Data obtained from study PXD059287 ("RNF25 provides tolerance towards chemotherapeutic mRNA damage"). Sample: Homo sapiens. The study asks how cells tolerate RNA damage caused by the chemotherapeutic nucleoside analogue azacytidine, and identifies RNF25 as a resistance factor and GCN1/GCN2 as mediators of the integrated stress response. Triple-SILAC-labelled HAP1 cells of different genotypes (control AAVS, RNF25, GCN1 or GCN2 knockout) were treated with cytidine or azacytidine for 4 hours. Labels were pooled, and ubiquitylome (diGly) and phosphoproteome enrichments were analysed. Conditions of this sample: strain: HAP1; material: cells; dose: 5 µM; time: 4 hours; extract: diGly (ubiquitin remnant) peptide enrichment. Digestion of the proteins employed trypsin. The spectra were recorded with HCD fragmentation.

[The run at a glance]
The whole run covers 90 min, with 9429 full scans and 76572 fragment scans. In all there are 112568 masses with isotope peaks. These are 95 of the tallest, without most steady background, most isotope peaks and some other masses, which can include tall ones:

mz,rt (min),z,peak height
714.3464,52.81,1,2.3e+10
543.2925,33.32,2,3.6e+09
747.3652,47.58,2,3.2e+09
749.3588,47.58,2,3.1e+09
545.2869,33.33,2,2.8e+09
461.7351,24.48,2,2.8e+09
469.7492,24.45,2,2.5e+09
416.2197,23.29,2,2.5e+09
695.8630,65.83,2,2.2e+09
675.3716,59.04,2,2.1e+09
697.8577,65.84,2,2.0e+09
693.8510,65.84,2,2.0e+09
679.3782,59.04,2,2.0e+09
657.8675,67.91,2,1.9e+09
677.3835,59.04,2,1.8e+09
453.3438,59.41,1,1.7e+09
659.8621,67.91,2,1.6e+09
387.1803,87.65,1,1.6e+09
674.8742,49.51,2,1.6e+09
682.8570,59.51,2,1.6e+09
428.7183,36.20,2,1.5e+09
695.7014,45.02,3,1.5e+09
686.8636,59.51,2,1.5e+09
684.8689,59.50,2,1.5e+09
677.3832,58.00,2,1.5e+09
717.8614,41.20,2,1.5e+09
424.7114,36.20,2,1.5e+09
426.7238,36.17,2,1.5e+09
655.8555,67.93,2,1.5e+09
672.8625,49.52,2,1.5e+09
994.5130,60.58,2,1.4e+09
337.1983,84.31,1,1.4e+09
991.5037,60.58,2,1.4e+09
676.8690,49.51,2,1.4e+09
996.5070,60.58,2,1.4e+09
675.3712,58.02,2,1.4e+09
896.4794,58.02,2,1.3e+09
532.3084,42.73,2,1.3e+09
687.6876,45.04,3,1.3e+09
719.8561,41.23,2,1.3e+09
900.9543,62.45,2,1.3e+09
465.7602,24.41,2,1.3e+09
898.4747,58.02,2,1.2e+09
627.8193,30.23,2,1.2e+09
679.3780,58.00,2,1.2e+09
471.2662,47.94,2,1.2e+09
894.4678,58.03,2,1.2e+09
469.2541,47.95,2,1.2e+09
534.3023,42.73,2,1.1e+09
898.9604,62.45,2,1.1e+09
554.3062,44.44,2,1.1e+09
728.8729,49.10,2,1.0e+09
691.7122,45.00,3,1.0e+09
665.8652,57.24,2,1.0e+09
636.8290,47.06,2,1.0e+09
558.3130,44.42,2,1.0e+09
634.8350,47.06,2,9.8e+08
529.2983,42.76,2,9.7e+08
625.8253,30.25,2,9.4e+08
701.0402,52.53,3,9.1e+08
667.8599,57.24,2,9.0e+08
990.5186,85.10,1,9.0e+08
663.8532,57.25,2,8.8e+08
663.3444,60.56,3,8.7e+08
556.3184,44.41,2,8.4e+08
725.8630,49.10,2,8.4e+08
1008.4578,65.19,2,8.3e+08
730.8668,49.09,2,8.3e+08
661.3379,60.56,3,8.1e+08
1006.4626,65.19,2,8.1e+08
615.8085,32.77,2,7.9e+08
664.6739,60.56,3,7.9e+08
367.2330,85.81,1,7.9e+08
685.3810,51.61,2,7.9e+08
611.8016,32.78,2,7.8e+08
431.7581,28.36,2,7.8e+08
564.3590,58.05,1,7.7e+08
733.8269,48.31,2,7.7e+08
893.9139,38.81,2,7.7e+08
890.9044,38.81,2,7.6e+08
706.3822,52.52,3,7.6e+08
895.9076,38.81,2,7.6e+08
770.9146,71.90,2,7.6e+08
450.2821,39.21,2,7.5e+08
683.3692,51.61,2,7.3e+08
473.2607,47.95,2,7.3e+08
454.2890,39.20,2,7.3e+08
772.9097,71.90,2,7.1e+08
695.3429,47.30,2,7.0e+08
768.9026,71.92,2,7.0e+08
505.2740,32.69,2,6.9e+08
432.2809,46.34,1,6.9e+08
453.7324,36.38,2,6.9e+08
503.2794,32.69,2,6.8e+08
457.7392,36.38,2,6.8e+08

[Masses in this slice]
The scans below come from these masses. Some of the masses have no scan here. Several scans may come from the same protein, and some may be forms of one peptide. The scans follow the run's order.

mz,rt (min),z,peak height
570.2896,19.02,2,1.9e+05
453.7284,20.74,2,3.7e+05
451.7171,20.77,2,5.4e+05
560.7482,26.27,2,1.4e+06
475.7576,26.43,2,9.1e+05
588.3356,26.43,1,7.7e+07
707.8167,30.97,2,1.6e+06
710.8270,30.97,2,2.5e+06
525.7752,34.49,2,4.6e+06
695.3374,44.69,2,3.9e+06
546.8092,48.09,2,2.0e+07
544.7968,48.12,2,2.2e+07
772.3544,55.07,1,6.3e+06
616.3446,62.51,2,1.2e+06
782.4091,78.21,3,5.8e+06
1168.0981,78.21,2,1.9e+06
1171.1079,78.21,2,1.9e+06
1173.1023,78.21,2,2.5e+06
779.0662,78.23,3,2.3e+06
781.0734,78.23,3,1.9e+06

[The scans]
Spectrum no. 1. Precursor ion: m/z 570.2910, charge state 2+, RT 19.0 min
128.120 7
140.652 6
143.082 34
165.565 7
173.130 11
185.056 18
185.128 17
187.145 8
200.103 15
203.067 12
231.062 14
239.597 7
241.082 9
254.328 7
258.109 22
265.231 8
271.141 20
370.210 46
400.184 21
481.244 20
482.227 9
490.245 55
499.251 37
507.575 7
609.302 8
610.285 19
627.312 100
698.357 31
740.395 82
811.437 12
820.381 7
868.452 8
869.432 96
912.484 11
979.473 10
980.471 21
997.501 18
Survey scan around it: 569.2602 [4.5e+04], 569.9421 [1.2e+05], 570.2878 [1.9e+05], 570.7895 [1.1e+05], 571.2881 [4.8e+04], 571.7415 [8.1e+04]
Ranked matches:
1. AAQELQEGQR(+10.01) [0.99]
Protein: Cystathionine beta-synthase (CBS, P35520)
Annotated peaks: {"627.312": "y5", "869.432": "y7", "740.395": "y6", "490.245": "y8-H2O^2+", "370.210": "y3", "499.251": "y4", "143.082": "b2", "258.109": "int(QE)", "980.471": "y8-NH3", "400.184": "b4", "481.244": "y4-H2O", "271.141": "b3", "610.285": "y5-NH3", "997.501": "y8", "185.128": "y1", "200.103": "int(AQ)", "482.227": "y4-NH3", "609.302": "y5-H2O"}

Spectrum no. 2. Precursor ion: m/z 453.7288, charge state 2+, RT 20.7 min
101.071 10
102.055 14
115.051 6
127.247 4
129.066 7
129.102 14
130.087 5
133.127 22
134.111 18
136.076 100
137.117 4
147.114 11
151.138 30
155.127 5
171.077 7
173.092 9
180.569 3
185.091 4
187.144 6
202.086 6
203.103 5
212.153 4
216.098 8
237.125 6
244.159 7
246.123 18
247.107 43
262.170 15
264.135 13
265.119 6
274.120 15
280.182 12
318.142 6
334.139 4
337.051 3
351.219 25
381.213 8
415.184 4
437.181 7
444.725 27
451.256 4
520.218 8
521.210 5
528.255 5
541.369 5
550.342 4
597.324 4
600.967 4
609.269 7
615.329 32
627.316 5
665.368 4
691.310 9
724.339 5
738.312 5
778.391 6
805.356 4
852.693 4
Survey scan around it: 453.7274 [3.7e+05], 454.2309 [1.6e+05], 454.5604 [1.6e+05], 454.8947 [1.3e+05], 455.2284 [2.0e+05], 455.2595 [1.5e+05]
Ranked matches:
1. QYYTAEK(+4.03) [0.99]
Protein: SWI/SNF-related matrix-associated actin-dependent regulator of chromatin subfamily A containing DEAD/H box 1 (SMARCAD1, Q9H4L7)
Annotated peaks: {"136.076": "imm Y", "247.107": "int(YT-H2O)", "615.329": "y5", "151.138": "y1", "444.725": "precursor-H2O^2+", "351.219": "y3", "133.127": "y1-H2O", "134.111": "y1-NH3", "262.170": "y2-H2O", "274.120": "b2-H2O", "102.055": "imm E", "264.135": "a2", "280.182": "y2", "101.071": "a1", "173.092": "int(TA)", "609.269": "b5-H2O", "437.181": "b3-H2O", "265.119": "int(YT)", "237.125": "int(YT-CO)", "778.391": "y6", "738.312": "b6-H2O", "597.324": "y5-H2O"}

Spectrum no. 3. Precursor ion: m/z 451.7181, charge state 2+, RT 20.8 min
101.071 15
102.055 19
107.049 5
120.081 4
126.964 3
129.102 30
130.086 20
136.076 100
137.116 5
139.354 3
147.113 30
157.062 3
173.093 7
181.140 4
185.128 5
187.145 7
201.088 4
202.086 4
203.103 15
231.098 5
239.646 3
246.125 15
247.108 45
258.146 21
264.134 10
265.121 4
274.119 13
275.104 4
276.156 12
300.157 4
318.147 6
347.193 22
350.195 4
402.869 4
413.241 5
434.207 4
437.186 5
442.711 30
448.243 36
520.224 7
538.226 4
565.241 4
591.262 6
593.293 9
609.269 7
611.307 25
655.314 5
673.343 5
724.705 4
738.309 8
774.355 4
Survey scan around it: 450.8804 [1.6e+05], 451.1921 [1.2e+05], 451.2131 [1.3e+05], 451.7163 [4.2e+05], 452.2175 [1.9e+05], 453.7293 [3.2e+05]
Relative to scan 2, the neutral mass is about 4.02 Da lighter. Shifted by that mass: scan 2's y1 to 147.113, y2 to 276.156, y3 to 347.193, y5 to 611.307.
Ranked matches:
1. QYYTAEK [0.99]
Protein: SWI/SNF-related matrix-associated actin-dependent regulator of chromatin subfamily A containing DEAD/H box 1 (SMARCAD1, Q9H4L7)
Annotated peaks: {"136.076": "imm Y", "247.108": "int(YT-H2O)", "448.243": "y4", "147.113": "y1", "442.711": "precursor-H2O^2+", "129.102": "y1-H2O", "611.307": "y5", "347.193": "y3", "258.146": "y2-H2O", "130.086": "y1-NH3", "102.055": "imm E", "101.071": "a1", "274.119": "b2-H2O", "276.156": "y2", "264.134": "a2", "593.293": "y5-H2O", "738.309": "b6-H2O", "173.093": "int(TA)", "609.269": "b5-H2O", "437.186": "b3-H2O", "538.226": "b4-H2O", "201.088": "int(AE)", "275.104": "b2-NH3", "265.121": "int(YT)"}

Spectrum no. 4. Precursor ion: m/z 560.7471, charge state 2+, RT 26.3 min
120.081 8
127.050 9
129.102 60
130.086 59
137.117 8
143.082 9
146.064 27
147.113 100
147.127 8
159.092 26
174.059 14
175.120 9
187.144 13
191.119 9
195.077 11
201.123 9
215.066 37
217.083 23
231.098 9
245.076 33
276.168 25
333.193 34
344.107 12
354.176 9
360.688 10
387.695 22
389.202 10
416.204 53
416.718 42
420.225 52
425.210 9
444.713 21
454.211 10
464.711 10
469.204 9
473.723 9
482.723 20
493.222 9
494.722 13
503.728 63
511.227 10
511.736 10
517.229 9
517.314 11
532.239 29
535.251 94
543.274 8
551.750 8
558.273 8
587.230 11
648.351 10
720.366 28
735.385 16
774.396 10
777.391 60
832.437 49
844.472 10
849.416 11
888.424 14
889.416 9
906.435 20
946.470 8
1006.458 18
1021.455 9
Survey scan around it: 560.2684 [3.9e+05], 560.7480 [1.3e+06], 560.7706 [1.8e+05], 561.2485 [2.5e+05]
Ranked matches:
1. (+42.01)-GDEK(+114.04)DSWK [0.99]
Protein: Cyclin-dependent kinase 11A (CDK11A, Q9UQ88) (or a close relative)
Annotated peaks: {"147.113": "y1", "535.251": "y4", "129.102": "y1-H2O", "777.391": "y5", "130.086": "y1-NH3", "420.225": "y3", "215.066": "b2", "333.193": "y2", "245.076": "int(DE)", "159.092": "imm W", "217.083": "int(DE-CO)", "444.713": "y6-H2O^2+", "906.435": "y6", "888.424": "y6-H2O", "344.107": "b3", "389.202": "y5^2+", "1021.455": "y7", "551.750": "precursor-H2O^2+"}

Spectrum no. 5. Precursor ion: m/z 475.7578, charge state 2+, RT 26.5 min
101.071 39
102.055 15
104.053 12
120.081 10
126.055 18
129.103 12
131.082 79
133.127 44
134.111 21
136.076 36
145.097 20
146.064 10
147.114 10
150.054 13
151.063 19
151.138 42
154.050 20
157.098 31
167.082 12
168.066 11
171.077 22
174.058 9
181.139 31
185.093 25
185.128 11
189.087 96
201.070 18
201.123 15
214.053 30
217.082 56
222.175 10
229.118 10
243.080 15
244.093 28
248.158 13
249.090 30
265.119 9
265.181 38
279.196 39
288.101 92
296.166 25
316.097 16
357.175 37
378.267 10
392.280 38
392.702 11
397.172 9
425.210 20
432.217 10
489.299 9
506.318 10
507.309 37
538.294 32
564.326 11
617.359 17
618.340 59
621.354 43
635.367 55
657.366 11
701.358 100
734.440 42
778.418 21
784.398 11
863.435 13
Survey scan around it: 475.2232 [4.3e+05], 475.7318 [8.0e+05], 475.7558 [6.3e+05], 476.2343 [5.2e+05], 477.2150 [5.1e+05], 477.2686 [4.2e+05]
Ranked matches:
1. SEIDQINK(+4.03) [0.99]
Protein: Cyclin-dependent kinase 11A (CDK11A, Q9UQ88) (or a close relative)
Annotated peaks: {"189.087": "a2", "217.082": "b2", "133.127": "y1-H2O", "621.354": "y5", "151.138": "y1", "734.440": "y6", "101.071": "imm Q", "265.181": "y2", "357.175": "int(IDQ)", "134.111": "y1-NH3", "102.055": "imm E", "248.158": "y2-NH3", "378.267": "y3", "506.318": "y4", "489.299": "y4-NH3"}

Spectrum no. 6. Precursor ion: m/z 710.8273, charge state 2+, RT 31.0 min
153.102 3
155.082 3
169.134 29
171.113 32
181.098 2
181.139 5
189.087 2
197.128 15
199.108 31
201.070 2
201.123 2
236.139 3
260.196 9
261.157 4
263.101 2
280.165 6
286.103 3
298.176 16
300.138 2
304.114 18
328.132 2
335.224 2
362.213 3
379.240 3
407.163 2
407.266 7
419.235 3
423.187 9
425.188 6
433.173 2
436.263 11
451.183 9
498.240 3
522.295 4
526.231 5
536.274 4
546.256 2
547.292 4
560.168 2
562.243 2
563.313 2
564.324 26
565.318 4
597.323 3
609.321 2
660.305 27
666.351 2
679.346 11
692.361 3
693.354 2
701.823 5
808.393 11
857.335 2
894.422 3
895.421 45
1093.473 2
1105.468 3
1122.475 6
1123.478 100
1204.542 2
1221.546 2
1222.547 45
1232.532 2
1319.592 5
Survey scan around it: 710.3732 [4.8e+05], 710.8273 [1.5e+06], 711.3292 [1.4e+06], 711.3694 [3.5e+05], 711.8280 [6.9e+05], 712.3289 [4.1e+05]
Ranked matches:
1. TPVC[+125.0477]SEDQGPTR[+6.0201] [0.90]
Protein: TBC1 domain family member 2B (TBC1D2B, Q9UPU7)
Annotated peaks: {"1123.478": "y9", "895.421": "y8", "1222.547": "y10", "171.113": "a2", "199.108": "b2", "169.134": "int(PV-CO)", "660.305": "y11^2+", "564.324": "y5", "298.176": "b3", "197.128": "int(PV)", "679.346": "y6", "808.393": "y7", "436.263": "y4", "425.188": "int(PVC[+125.0477])", "280.165": "b3-H2O", "701.823": "precursor-H2O^2+", "1319.592": "y11", "526.231": "b4", "181.139": "y1", "547.292": "y5-NH3", "155.082": "int(GP)", "1105.468": "y9-H2O", "379.240": "y3", "362.213": "y3-NH3", "419.235": "y4-NH3", "498.240": "a4", "300.138": "int(VC[+125.0477]-CO)", "328.132": "int(VC[+125.0477])", "1204.542": "y10-H2O", "560.168": "int(C[+125.0477]SED)", "562.243": "y9^2+", "181.098": "b2-H2O", "857.335": "b7"}

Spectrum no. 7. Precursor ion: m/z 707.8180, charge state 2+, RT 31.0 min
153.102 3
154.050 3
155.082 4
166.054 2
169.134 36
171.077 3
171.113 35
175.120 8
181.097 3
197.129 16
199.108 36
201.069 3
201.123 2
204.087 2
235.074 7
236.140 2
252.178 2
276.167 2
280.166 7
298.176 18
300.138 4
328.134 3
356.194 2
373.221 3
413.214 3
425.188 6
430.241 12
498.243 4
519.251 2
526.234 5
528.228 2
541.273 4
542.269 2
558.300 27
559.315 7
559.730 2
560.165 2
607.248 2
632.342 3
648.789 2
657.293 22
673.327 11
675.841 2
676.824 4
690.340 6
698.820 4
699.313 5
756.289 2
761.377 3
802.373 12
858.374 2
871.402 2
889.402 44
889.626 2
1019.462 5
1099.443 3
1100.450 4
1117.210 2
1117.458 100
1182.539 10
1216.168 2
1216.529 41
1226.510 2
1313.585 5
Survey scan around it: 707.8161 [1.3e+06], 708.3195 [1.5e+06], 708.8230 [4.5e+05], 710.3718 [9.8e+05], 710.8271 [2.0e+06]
Compared with scan 6, this peptide measures about 6.02 Da lighter. Recurring here: that scan's b2, b3 and b4. Moved by the same mass: scan 6's y1 to 175.120, y3 to 373.221, y4 to 430.241, y5 to 558.300, y6 to 673.327.
Ranked matches:
1. TPVC[+125.0477]SEDQGPTR [0.90]
Protein: TBC1 domain family member 2B (TBC1D2B, Q9UPU7)
Annotated peaks: {"1117.458": "y9", "889.402": "y8", "1216.529": "y10", "199.108": "b2", "169.134": "int(PV-CO)", "171.113": "a2", "558.300": "y5", "657.293": "y11^2+", "298.176": "b3", "197.129": "int(PV)", "802.373": "y7", "430.241": "y4", "673.327": "y6", "175.120": "y1", "280.166": "b3-H2O", "425.188": "int(PVC[+125.0477])", "526.234": "b4", "1313.585": "y11", "155.082": "int(GP)", "300.138": "int(VC[+125.0477]-CO)", "541.273": "y5-NH3", "373.221": "y3", "413.214": "y4-NH3", "1099.443": "y9-H2O", "181.097": "b2-H2O", "328.134": "int(VC[+125.0477])", "356.194": "y3-NH3", "756.289": "int(PVC[+125.0477]SED)", "560.165": "int(C[+125.0477]SED)", "276.167": "y2"}

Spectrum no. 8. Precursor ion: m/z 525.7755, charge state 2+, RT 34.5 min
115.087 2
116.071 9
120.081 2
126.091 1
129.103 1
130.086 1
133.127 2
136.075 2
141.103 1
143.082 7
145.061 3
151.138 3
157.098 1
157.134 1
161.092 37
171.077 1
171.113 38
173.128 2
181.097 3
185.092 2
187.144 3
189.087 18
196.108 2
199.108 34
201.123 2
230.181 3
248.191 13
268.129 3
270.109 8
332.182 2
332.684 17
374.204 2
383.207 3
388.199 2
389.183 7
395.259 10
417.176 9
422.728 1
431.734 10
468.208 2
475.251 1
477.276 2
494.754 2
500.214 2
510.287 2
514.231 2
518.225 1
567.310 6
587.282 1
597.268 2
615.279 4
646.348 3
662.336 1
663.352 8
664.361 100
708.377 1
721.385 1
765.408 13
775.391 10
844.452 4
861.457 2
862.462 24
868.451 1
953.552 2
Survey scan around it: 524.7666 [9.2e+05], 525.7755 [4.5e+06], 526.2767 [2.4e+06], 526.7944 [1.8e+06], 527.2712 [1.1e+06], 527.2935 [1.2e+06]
Ranked matches:
1. TSPTPGDFPK(+4.03) [0.99]
Protein: TBC1 domain family member 2B (TBC1D2B, Q9UPU7)
Annotated peaks: {"664.361": "y6", "171.113": "int(PT-CO)", "161.092": "a2", "199.108": "int(PT)", "862.462": "y8", "189.087": "b2", "332.684": "y6^2+", "248.191": "y2", "765.408": "y7", "431.734": "y8^2+", "395.259": "y3", "417.176": "int(PGDF)", "270.109": "int(PGD)", "567.310": "y5", "844.452": "y8-H2O", "615.279": "int(PTPGDF)", "230.181": "y2-H2O", "646.348": "y6-H2O", "383.207": "y7^2+", "151.138": "y1", "181.097": "int(PT-H2O)", "268.129": "b3-H2O", "514.231": "int(PGDFP)", "468.208": "int(PTPGD)", "510.287": "y4", "185.092": "int(SP)", "133.127": "y1-H2O", "120.081": "imm F", "374.204": "y7-H2O^2+", "157.098": "int(SP-CO)", "422.728": "y8-H2O^2+", "171.077": "b2-H2O", "475.251": "y9^2+"}

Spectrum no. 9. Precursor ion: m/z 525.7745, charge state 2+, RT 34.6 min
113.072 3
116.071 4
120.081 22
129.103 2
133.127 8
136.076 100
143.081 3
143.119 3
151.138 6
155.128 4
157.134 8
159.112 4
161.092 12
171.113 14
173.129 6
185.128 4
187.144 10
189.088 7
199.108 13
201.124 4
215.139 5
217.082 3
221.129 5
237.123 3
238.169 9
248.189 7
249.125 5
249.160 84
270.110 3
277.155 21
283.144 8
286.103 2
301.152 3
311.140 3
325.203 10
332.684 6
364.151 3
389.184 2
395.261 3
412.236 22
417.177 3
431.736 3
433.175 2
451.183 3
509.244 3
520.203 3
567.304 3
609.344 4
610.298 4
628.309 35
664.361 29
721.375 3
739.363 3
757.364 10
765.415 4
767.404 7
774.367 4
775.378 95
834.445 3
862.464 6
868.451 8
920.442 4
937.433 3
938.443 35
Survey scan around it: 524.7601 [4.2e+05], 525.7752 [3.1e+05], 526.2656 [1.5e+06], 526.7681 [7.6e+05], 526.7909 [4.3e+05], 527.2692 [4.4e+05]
The same precursor as scan 8 and at about the same time. Shared peaks include that scan's y2, y3, y5, y6, y6^2+, y7, y8 and y8^2+.
Ranked matches:
1. TSPTPGDFPK(+4.03) [0.90]
Protein: TBC1 domain family member 2B (TBC1D2B, Q9UPU7)
Annotated peaks: {"664.361": "y6", "120.081": "imm F", "161.092": "a2", "133.127": "y1-H2O", "248.189": "y2", "189.088": "b2", "151.138": "y1", "862.464": "y8", "332.684": "y6^2+", "765.415": "y7", "395.261": "y3", "431.736": "y8^2+", "567.304": "y5"}

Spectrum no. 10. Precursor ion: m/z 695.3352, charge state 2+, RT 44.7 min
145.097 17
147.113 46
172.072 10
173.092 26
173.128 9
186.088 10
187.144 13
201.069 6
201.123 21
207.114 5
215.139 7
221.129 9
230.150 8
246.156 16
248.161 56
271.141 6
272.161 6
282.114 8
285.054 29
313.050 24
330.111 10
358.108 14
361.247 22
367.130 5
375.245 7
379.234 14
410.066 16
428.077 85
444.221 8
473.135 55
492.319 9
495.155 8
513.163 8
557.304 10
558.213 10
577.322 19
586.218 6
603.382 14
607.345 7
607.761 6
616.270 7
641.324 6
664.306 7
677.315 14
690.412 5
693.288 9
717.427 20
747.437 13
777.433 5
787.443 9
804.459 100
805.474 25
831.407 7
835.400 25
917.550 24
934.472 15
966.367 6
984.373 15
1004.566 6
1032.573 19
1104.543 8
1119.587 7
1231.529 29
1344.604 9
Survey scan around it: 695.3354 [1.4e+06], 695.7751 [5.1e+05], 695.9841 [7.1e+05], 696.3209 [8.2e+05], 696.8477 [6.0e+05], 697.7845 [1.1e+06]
Ranked matches:
1. C[+125.0477]EDISNK[+114.0429]LTK [0.90]
Protein: SWI/SNF-related matrix-associated actin-dependent regulator of chromatin subfamily A containing DEAD/H box 1 (SMARCAD1, Q9H4L7)
Annotated peaks: {"804.459": "y6", "248.161": "y2", "473.135": "b3", "147.113": "y1", "917.550": "y7", "361.247": "y3", "717.427": "y5", "1032.573": "y8", "358.108": "b2", "603.382": "y4", "330.111": "a2", "557.304": "int(ISNK[+114.0429])", "230.150": "y2-H2O", "444.221": "int(SNK[+114.0429])", "586.218": "b4", "201.069": "a1"}

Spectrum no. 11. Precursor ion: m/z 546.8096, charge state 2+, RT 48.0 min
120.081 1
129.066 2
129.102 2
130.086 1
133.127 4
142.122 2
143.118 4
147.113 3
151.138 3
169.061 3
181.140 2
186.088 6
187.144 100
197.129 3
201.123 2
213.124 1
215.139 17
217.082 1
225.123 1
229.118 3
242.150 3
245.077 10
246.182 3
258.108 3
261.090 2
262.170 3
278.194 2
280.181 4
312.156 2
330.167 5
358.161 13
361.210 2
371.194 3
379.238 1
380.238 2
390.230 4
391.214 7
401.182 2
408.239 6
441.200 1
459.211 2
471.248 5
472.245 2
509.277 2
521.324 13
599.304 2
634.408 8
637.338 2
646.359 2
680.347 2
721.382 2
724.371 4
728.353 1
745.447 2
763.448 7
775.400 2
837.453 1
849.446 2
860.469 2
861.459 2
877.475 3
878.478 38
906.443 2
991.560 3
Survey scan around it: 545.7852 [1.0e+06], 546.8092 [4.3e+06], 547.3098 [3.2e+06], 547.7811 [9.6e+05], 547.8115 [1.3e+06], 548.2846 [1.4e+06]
Ranked matches:
1. TLDEILQEK(+4.03) [0.99]
Protein: Cyclin-dependent kinase 11A (CDK11A, Q9UQ88) (or a close relative)
Annotated peaks: {"187.144": "a2", "878.478": "y7", "215.139": "b2", "521.324": "y4", "358.161": "int(LDE)", "245.077": "int(DE)", "634.408": "y5", "763.448": "y6", "391.214": "y3-NH3", "408.239": "y3", "330.167": "b3", "471.248": "int(LDEI)", "390.230": "y3-H2O", "280.181": "y2", "133.127": "y1-H2O", "262.170": "y2-H2O", "242.150": "int(LQ)", "258.108": "int(QE)", "229.118": "int(LD)", "151.138": "y1", "197.129": "b2-H2O", "991.560": "y8", "371.194": "int(LQE)", "201.123": "int(LD-CO)", "860.469": "y7-H2O", "459.211": "b4", "312.156": "b3-H2O", "861.459": "y7-NH3", "745.447": "y6-H2O", "441.200": "b4-H2O", "217.082": "int(DE-CO)"}

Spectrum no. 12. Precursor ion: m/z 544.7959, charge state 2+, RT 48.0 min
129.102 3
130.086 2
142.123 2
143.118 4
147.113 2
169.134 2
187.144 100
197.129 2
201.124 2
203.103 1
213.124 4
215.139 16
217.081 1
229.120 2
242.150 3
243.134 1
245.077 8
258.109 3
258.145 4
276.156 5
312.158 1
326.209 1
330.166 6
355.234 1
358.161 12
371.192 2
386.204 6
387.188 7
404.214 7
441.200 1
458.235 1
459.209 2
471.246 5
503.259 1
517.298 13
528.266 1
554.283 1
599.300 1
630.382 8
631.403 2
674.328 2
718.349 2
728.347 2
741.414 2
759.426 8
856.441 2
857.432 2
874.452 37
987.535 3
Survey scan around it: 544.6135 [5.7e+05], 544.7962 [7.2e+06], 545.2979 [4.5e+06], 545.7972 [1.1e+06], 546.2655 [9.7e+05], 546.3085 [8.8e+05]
Against scan 11, this peptide measures about 4.03 Da lighter. Shared peaks include scan 11's b2, b3 and b4. Moved by the same mass: scan 11's y1 to 147.113, y2 to 276.156, y3 to 404.214, y4 to 517.298, y5 to 630.382.
Ranked matches:
1. TLDEILQEK [0.99]
Protein: Cyclin-dependent kinase 11A (CDK11A, Q9UQ88) (or a close relative)
Annotated peaks: {"187.144": "a2", "874.452": "y7", "215.139": "b2", "517.298": "y4", "358.161": "int(LDE)", "245.077": "int(DE)", "630.382": "y5", "759.426": "y6", "404.214": "y3", "387.188": "y3-NH3", "330.166": "b3", "386.204": "y3-H2O", "471.246": "int(LDEI)", "276.156": "y2", "258.145": "y2-H2O", "242.150": "int(LQ)", "258.109": "int(QE)", "129.102": "y1-H2O", "987.535": "y8", "857.432": "y7-NH3", "371.192": "int(LQE)", "229.120": "int(LD)", "147.113": "y1", "459.209": "b4", "856.441": "y7-H2O", "741.414": "y6-H2O", "201.124": "int(LD-CO)", "197.129": "b2-H2O", "130.086": "y1-NH3", "355.234": "int(ILQ)", "217.081": "int(DE-CO)", "312.158": "b3-H2O", "441.200": "b4-H2O", "554.283": "b5-H2O", "243.134": "int(EI)"}

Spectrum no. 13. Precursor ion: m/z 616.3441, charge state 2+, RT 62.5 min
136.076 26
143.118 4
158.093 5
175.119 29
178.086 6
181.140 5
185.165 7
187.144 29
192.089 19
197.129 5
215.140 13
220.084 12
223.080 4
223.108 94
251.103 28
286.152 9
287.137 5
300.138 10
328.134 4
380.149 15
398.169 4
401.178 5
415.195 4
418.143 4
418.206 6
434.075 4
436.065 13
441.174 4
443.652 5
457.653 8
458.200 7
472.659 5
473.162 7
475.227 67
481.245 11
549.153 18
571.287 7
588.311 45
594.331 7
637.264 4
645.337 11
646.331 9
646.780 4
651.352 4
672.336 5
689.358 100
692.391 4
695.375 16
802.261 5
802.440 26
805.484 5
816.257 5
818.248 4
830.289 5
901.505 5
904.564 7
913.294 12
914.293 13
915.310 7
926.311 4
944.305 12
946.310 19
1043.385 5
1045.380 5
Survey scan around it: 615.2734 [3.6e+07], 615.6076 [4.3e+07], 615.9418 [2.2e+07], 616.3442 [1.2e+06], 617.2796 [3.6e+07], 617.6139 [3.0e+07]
Ranked matches: none found

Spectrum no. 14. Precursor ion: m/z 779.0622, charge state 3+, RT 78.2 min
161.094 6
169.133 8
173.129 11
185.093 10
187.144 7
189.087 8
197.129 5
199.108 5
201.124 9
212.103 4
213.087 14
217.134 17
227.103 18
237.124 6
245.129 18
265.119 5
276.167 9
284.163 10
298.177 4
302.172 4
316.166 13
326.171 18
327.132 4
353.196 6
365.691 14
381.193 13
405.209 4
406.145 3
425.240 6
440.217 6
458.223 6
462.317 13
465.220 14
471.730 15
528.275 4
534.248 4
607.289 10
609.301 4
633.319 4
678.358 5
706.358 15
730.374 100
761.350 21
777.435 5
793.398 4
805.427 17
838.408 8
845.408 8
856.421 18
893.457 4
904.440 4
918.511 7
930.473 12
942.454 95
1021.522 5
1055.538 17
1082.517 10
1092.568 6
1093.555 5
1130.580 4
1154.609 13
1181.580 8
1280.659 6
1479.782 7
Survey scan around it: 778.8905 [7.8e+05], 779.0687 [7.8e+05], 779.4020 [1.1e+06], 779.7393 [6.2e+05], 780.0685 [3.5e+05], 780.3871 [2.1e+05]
Ranked matches:
1. TSLSSPPWPEVVLPDPVEETR [0.99]
Protein: Large ribosomal subunit protein bL21m (MRPL21, Q7Z2W9)
Annotated peaks: {"730.374": "y6", "942.454": "y8", "856.421": "b8", "326.171": "int(PEV)", "227.103": "int(PE)", "1055.538": "y9", "706.358": "int(PPWPEV)", "471.730": "y8^2+", "213.087": "int(PD)", "365.691": "y6^2+", "1154.609": "y10", "381.193": "int(PPW)", "930.473": "y16^2+", "173.129": "int(SL-CO)", "607.289": "int(PPWPE)", "284.163": "b3-H2O", "1082.517": "b10", "185.093": "int(SP)", "201.124": "int(SL)", "276.167": "y2", "1181.580": "b11", "845.408": "y7", "189.087": "b2", "838.408": "b8-H2O", "169.133": "int(PV-CO)", "1479.782": "y13", "161.094": "a2", "425.240": "int(PEVV)", "1280.659": "b12", "458.223": "b5-H2O", "199.108": "int(PE-CO)", "197.129": "int(PV)", "633.319": "y5", "609.301": "int(PWPEV)", "405.209": "y3", "528.275": "y9^2+", "302.172": "b3", "534.248": "y4"}

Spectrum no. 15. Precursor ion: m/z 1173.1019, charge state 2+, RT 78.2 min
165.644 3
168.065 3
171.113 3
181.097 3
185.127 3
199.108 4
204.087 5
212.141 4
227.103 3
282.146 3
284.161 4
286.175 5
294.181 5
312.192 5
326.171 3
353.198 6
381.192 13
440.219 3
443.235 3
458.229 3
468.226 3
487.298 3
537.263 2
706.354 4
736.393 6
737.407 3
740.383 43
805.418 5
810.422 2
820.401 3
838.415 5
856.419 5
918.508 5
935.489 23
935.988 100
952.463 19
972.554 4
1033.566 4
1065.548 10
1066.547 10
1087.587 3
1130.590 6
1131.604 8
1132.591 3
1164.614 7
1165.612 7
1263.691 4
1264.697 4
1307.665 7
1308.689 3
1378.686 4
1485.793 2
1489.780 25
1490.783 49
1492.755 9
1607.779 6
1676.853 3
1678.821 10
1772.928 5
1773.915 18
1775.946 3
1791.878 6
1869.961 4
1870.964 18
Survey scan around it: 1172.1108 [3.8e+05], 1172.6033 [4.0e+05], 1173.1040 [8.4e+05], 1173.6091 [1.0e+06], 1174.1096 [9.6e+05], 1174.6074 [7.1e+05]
Compared with scan 14, this peptide measures about 10.02 Da heavier. Shared peaks include scan 14's b8. Moved by the same mass: that scan's y6 to 740.383, y8 to 952.463, y9 to 1065.548, y10 to 1164.614, y13 to 1489.780.
Ranked matches:
1. TSLSSPPWPEVVLPDPVEETR(+10.01) [0.99]
Protein: Large ribosomal subunit protein bL21m (MRPL21, Q7Z2W9)
Annotated peaks: {"1490.783": "b14", "740.383": "y6", "1489.780": "y13", "935.489": "y16^2+", "952.463": "y8", "381.192": "int(PPW)", "1066.547": "y9 isotope", "1065.548": "y9", "1165.612": "y10 isotope", "1164.614": "y10", "736.393": "y13-H2O^2+", "1772.928": "y15", "856.419": "b8", "838.415": "b8-H2O", "286.175": "y2", "1264.697": "y11 isotope", "706.354": "int(PPWPEV)", "1869.961": "y16", "284.161": "b3-H2O", "1263.691": "y11", "468.226": "int(SPPW)", "185.127": "y1", "326.171": "int(PEV)", "458.229": "b5-H2O", "282.146": "int(SPP)"}

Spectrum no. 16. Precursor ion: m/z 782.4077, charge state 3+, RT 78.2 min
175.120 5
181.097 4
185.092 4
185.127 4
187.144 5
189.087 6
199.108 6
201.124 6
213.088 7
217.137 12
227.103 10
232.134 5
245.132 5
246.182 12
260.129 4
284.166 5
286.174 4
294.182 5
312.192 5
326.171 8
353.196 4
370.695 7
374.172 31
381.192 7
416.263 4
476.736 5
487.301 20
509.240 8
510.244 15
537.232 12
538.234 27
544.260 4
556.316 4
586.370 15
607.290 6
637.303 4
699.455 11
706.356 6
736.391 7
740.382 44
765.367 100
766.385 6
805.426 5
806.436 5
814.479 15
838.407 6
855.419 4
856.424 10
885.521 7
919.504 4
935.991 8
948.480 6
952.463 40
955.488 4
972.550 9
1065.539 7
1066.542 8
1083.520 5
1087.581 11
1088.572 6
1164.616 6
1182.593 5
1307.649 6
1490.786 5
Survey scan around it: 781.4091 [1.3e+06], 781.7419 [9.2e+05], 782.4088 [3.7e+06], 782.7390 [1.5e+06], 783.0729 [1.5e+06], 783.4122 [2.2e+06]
Same neutral mass as scan 15, at another charge and at about the same time. The peaks in common include that scan's b8, b14, y1, y2, y6, y8, y9 and y10.
Ranked matches:
1. TSLSSPPWPEVVLPDPVEETR(+10.01) [0.99]
Protein: Large ribosomal subunit protein bL21m (MRPL21, Q7Z2W9)
Annotated peaks: {"740.382": "y6", "952.463": "y8", "856.424": "b8", "326.171": "int(PEV)", "1066.542": "y9 isotope", "736.391": "y13-H2O^2+", "381.192": "int(PPW)", "1065.539": "y9", "370.695": "y6^2+", "607.290": "int(PPWPE)", "189.087": "b2", "1164.616": "y10", "199.108": "y3-H2O^2+", "706.356": "int(PPWPEV)", "838.407": "b8-H2O", "476.736": "y8^2+", "1490.786": "b14", "855.419": "y7", "286.174": "y2", "185.127": "y1", "544.260": "y4"}

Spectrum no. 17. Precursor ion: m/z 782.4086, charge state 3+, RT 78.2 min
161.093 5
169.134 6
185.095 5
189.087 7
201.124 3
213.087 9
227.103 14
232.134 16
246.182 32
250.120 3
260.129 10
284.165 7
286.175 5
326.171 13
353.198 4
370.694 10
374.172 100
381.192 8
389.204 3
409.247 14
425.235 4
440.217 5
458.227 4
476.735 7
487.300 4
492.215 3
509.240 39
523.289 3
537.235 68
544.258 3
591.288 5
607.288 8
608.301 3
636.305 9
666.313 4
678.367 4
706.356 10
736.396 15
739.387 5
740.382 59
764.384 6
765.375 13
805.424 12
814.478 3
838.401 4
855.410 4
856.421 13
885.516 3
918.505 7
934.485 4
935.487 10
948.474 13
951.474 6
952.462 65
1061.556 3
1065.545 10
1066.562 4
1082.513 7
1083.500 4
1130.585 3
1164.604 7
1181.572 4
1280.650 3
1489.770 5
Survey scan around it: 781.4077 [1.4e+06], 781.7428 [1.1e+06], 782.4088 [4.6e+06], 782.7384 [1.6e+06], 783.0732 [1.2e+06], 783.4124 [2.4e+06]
The same precursor as scan 16 and at about the same time. The peaks in common include that scan's y4, y6, y6^2+, y7, y8, y8^2+, y9 and y10.
Ranked matches:
1. TSLSSPPWPEVVLPDPVEETR(+10.01) [0.90]
Protein: Large ribosomal subunit protein bL21m (MRPL21, Q7Z2W9)
Annotated peaks: {"952.462": "y8", "740.382": "y6", "736.396": "y13-H2O^2+", "856.421": "b8", "326.171": "int(PEV)", "1065.545": "y9", "706.356": "int(PPWPEV)", "370.694": "y6^2+", "935.487": "y16^2+", "381.192": "int(PPW)", "607.288": "int(PPWPE)", "1082.513": "b10", "476.735": "y8^2+", "284.165": "b3-H2O", "189.087": "b2", "1164.604": "y10", "286.175": "y2", "161.093": "a2", "1489.770": "y13", "838.401": "b8-H2O", "855.410": "y7", "1181.572": "b11", "458.227": "b5-H2O", "1280.650": "b12", "544.258": "y4", "389.204": "b4"}

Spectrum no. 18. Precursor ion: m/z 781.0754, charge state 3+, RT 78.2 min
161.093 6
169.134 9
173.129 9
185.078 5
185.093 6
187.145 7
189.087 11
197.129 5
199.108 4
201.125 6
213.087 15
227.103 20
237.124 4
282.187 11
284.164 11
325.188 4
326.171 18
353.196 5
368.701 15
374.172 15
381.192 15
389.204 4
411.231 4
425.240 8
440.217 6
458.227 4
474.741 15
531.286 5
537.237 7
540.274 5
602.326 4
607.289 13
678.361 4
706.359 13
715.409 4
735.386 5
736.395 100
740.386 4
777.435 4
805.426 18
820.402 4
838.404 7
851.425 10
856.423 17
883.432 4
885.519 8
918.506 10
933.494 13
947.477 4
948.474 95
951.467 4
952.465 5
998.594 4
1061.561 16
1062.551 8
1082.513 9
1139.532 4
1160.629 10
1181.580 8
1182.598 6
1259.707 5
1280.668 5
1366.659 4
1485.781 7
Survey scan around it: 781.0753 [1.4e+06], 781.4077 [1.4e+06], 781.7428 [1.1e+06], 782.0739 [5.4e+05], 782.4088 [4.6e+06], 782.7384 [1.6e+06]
Relative to scan 14, the neutral mass is about 6.04 Da heavier. Recurring here: scan 14's b2, b8, b10, b11 and b12. Shifted by that mass, divided by the ion's charge: that scan's y4 to 540.274, y6^2+ to 368.701, y8 to 948.474, y8^2+ to 474.741, y9 to 1061.561.
Ranked matches:
1. TSLSSPPWPEVVLPDPVEETR(+6.02) [0.99]
Protein: Large ribosomal subunit protein bL21m (MRPL21, Q7Z2W9)
Annotated peaks: {"736.395": "y6", "948.474": "y8", "227.103": "int(PE)", "326.171": "int(PEV)", "856.423": "b8", "1061.561": "y9", "474.741": "y8^2+", "368.701": "y6^2+", "213.087": "int(PD)", "381.192": "int(PPW)", "607.289": "int(PPWPE)", "933.494": "y16^2+", "706.359": "int(PPWPEV)", "284.164": "b3-H2O", "282.187": "y2", "189.087": "b2", "851.425": "y7", "1160.629": "y10", "1082.513": "b10", "169.134": "int(PV-CO)", "173.129": "int(SL-CO)", "425.240": "int(PEVV)", "1181.580": "b11", "838.404": "b8-H2O", "1485.781": "y13", "185.093": "int(SP)", "201.125": "int(SL)", "161.093": "a2", "197.129": "int(PV)", "531.286": "y9^2+", "1280.668": "b12", "540.274": "y4", "1259.707": "y11", "458.227": "b5-H2O", "389.204": "b4", "411.231": "y3", "199.108": "int(PE-CO)"}

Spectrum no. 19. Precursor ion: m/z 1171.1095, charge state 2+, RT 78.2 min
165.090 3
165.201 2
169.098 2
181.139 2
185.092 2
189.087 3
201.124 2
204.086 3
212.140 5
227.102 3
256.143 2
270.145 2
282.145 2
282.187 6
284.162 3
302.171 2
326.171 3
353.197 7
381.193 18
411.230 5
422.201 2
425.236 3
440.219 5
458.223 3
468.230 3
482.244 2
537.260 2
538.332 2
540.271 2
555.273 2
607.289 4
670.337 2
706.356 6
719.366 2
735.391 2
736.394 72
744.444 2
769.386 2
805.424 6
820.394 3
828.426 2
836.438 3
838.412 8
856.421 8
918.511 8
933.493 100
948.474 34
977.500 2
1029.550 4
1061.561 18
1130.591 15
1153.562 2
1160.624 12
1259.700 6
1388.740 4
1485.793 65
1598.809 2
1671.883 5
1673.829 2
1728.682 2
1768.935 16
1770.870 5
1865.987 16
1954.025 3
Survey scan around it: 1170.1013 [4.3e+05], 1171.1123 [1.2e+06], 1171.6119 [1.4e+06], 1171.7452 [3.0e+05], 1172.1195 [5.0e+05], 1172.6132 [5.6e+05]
The same neutral mass as scan 18, at another charge and at about the same time. Recurring here: scan 18's y4, y6, y8, y9, y10, y11, y13 and y16^2+.
Ranked matches:
1. TSLSSPPWPEVVLPDPVEETR(+6.02) [0.99]
Protein: Large ribosomal subunit protein bL21m (MRPL21, Q7Z2W9)
Annotated peaks: {"933.493": "y16^2+", "736.394": "y6", "1485.793": "y13", "948.474": "y8", "381.193": "int(PPW)", "1061.561": "y9", "1865.987": "y16", "1768.935": "y15", "1160.624": "y10", "838.412": "b8-H2O", "856.421": "b8", "706.356": "int(PPWPEV)", "1259.700": "y11", "282.187": "y2", "1671.883": "y14", "411.230": "y3", "1388.740": "y12", "607.289": "int(PPWPE)", "326.171": "int(PEV)", "284.162": "b3-H2O", "227.102": "int(PE)", "189.087": "b2", "836.438": "y14^2+", "425.236": "int(PEVV)", "458.223": "b5-H2O", "282.145": "int(SPP)", "185.092": "int(SP)", "181.139": "y1", "540.271": "y4", "555.273": "b6-H2O", "828.426": "a8", "719.366": "y6-NH3", "201.124": "int(SL)", "302.171": "b3", "670.337": "b7"}

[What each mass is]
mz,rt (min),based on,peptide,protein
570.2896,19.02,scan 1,AAQELQEGQR(+10.01),CBS
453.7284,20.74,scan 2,QYYTAEK(+4.03),SMARCAD1
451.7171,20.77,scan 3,QYYTAEK,SMARCAD1
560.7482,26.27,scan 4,(+42.01)-GDEK(+114.04)DSWK,CDK11A (or a close relative)
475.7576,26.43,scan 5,SEIDQINK(+4.03),CDK11A (or a close relative)
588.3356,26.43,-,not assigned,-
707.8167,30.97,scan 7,TPVC[+125.0477]SEDQGPTR,TBC1D2B
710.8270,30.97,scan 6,TPVC[+125.0477]SEDQGPTR[+6.0201],TBC1D2B
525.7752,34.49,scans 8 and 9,TSPTPGDFPK(+4.03),TBC1D2B
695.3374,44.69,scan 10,C[+125.0477]EDISNK[+114.0429]LTK,SMARCAD1
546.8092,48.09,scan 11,TLDEILQEK(+4.03),CDK11A (or a close relative)
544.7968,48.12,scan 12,TLDEILQEK,CDK11A (or a close relative)
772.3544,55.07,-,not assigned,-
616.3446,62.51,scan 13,not assigned,-
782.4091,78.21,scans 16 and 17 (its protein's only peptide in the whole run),TSLSSPPWPEVVLPDPVEETR(+10.01),MRPL21 (rests on one peptide)
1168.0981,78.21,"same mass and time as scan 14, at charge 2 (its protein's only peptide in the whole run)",TSLSSPPWPEVVLPDPVEETR,MRPL21 (rests on one peptide)
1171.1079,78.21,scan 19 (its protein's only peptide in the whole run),TSLSSPPWPEVVLPDPVEETR(+6.02),MRPL21 (rests on one peptide)
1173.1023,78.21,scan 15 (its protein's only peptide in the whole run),TSLSSPPWPEVVLPDPVEETR(+10.01),MRPL21 (rests on one peptide)
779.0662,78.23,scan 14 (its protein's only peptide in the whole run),TSLSSPPWPEVVLPDPVEETR,MRPL21 (rests on one peptide)
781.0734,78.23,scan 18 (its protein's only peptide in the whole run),TSLSSPPWPEVVLPDPVEETR(+6.02),MRPL21 (rests on one peptide)

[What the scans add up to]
- Scans 2, 3 and 10: 2 peptides of SWI/SNF-related matrix-associated actin-dependent regulator of chromatin subfamily A containing DEAD/H box 1 (SMARCAD1, Q9H4L7). These scans cover residues 462-471 and 790-796 of its 1026 residues.
- Scans 4, 5, 11 and 12: 3 peptides of Cyclin-dependent kinase 11A (CDK11A, Q9UQ88). These scans cover residues 2-9, 12-20 and 630-637 of its 783 residues. Each could also come from a close relative.
- Scans 6, 7, 8 and 9: 2 peptides of TBC1 domain family member 2B (TBC1D2B, Q9UPU7). These scans cover residues 154-163 and 551-562 of its 963 residues.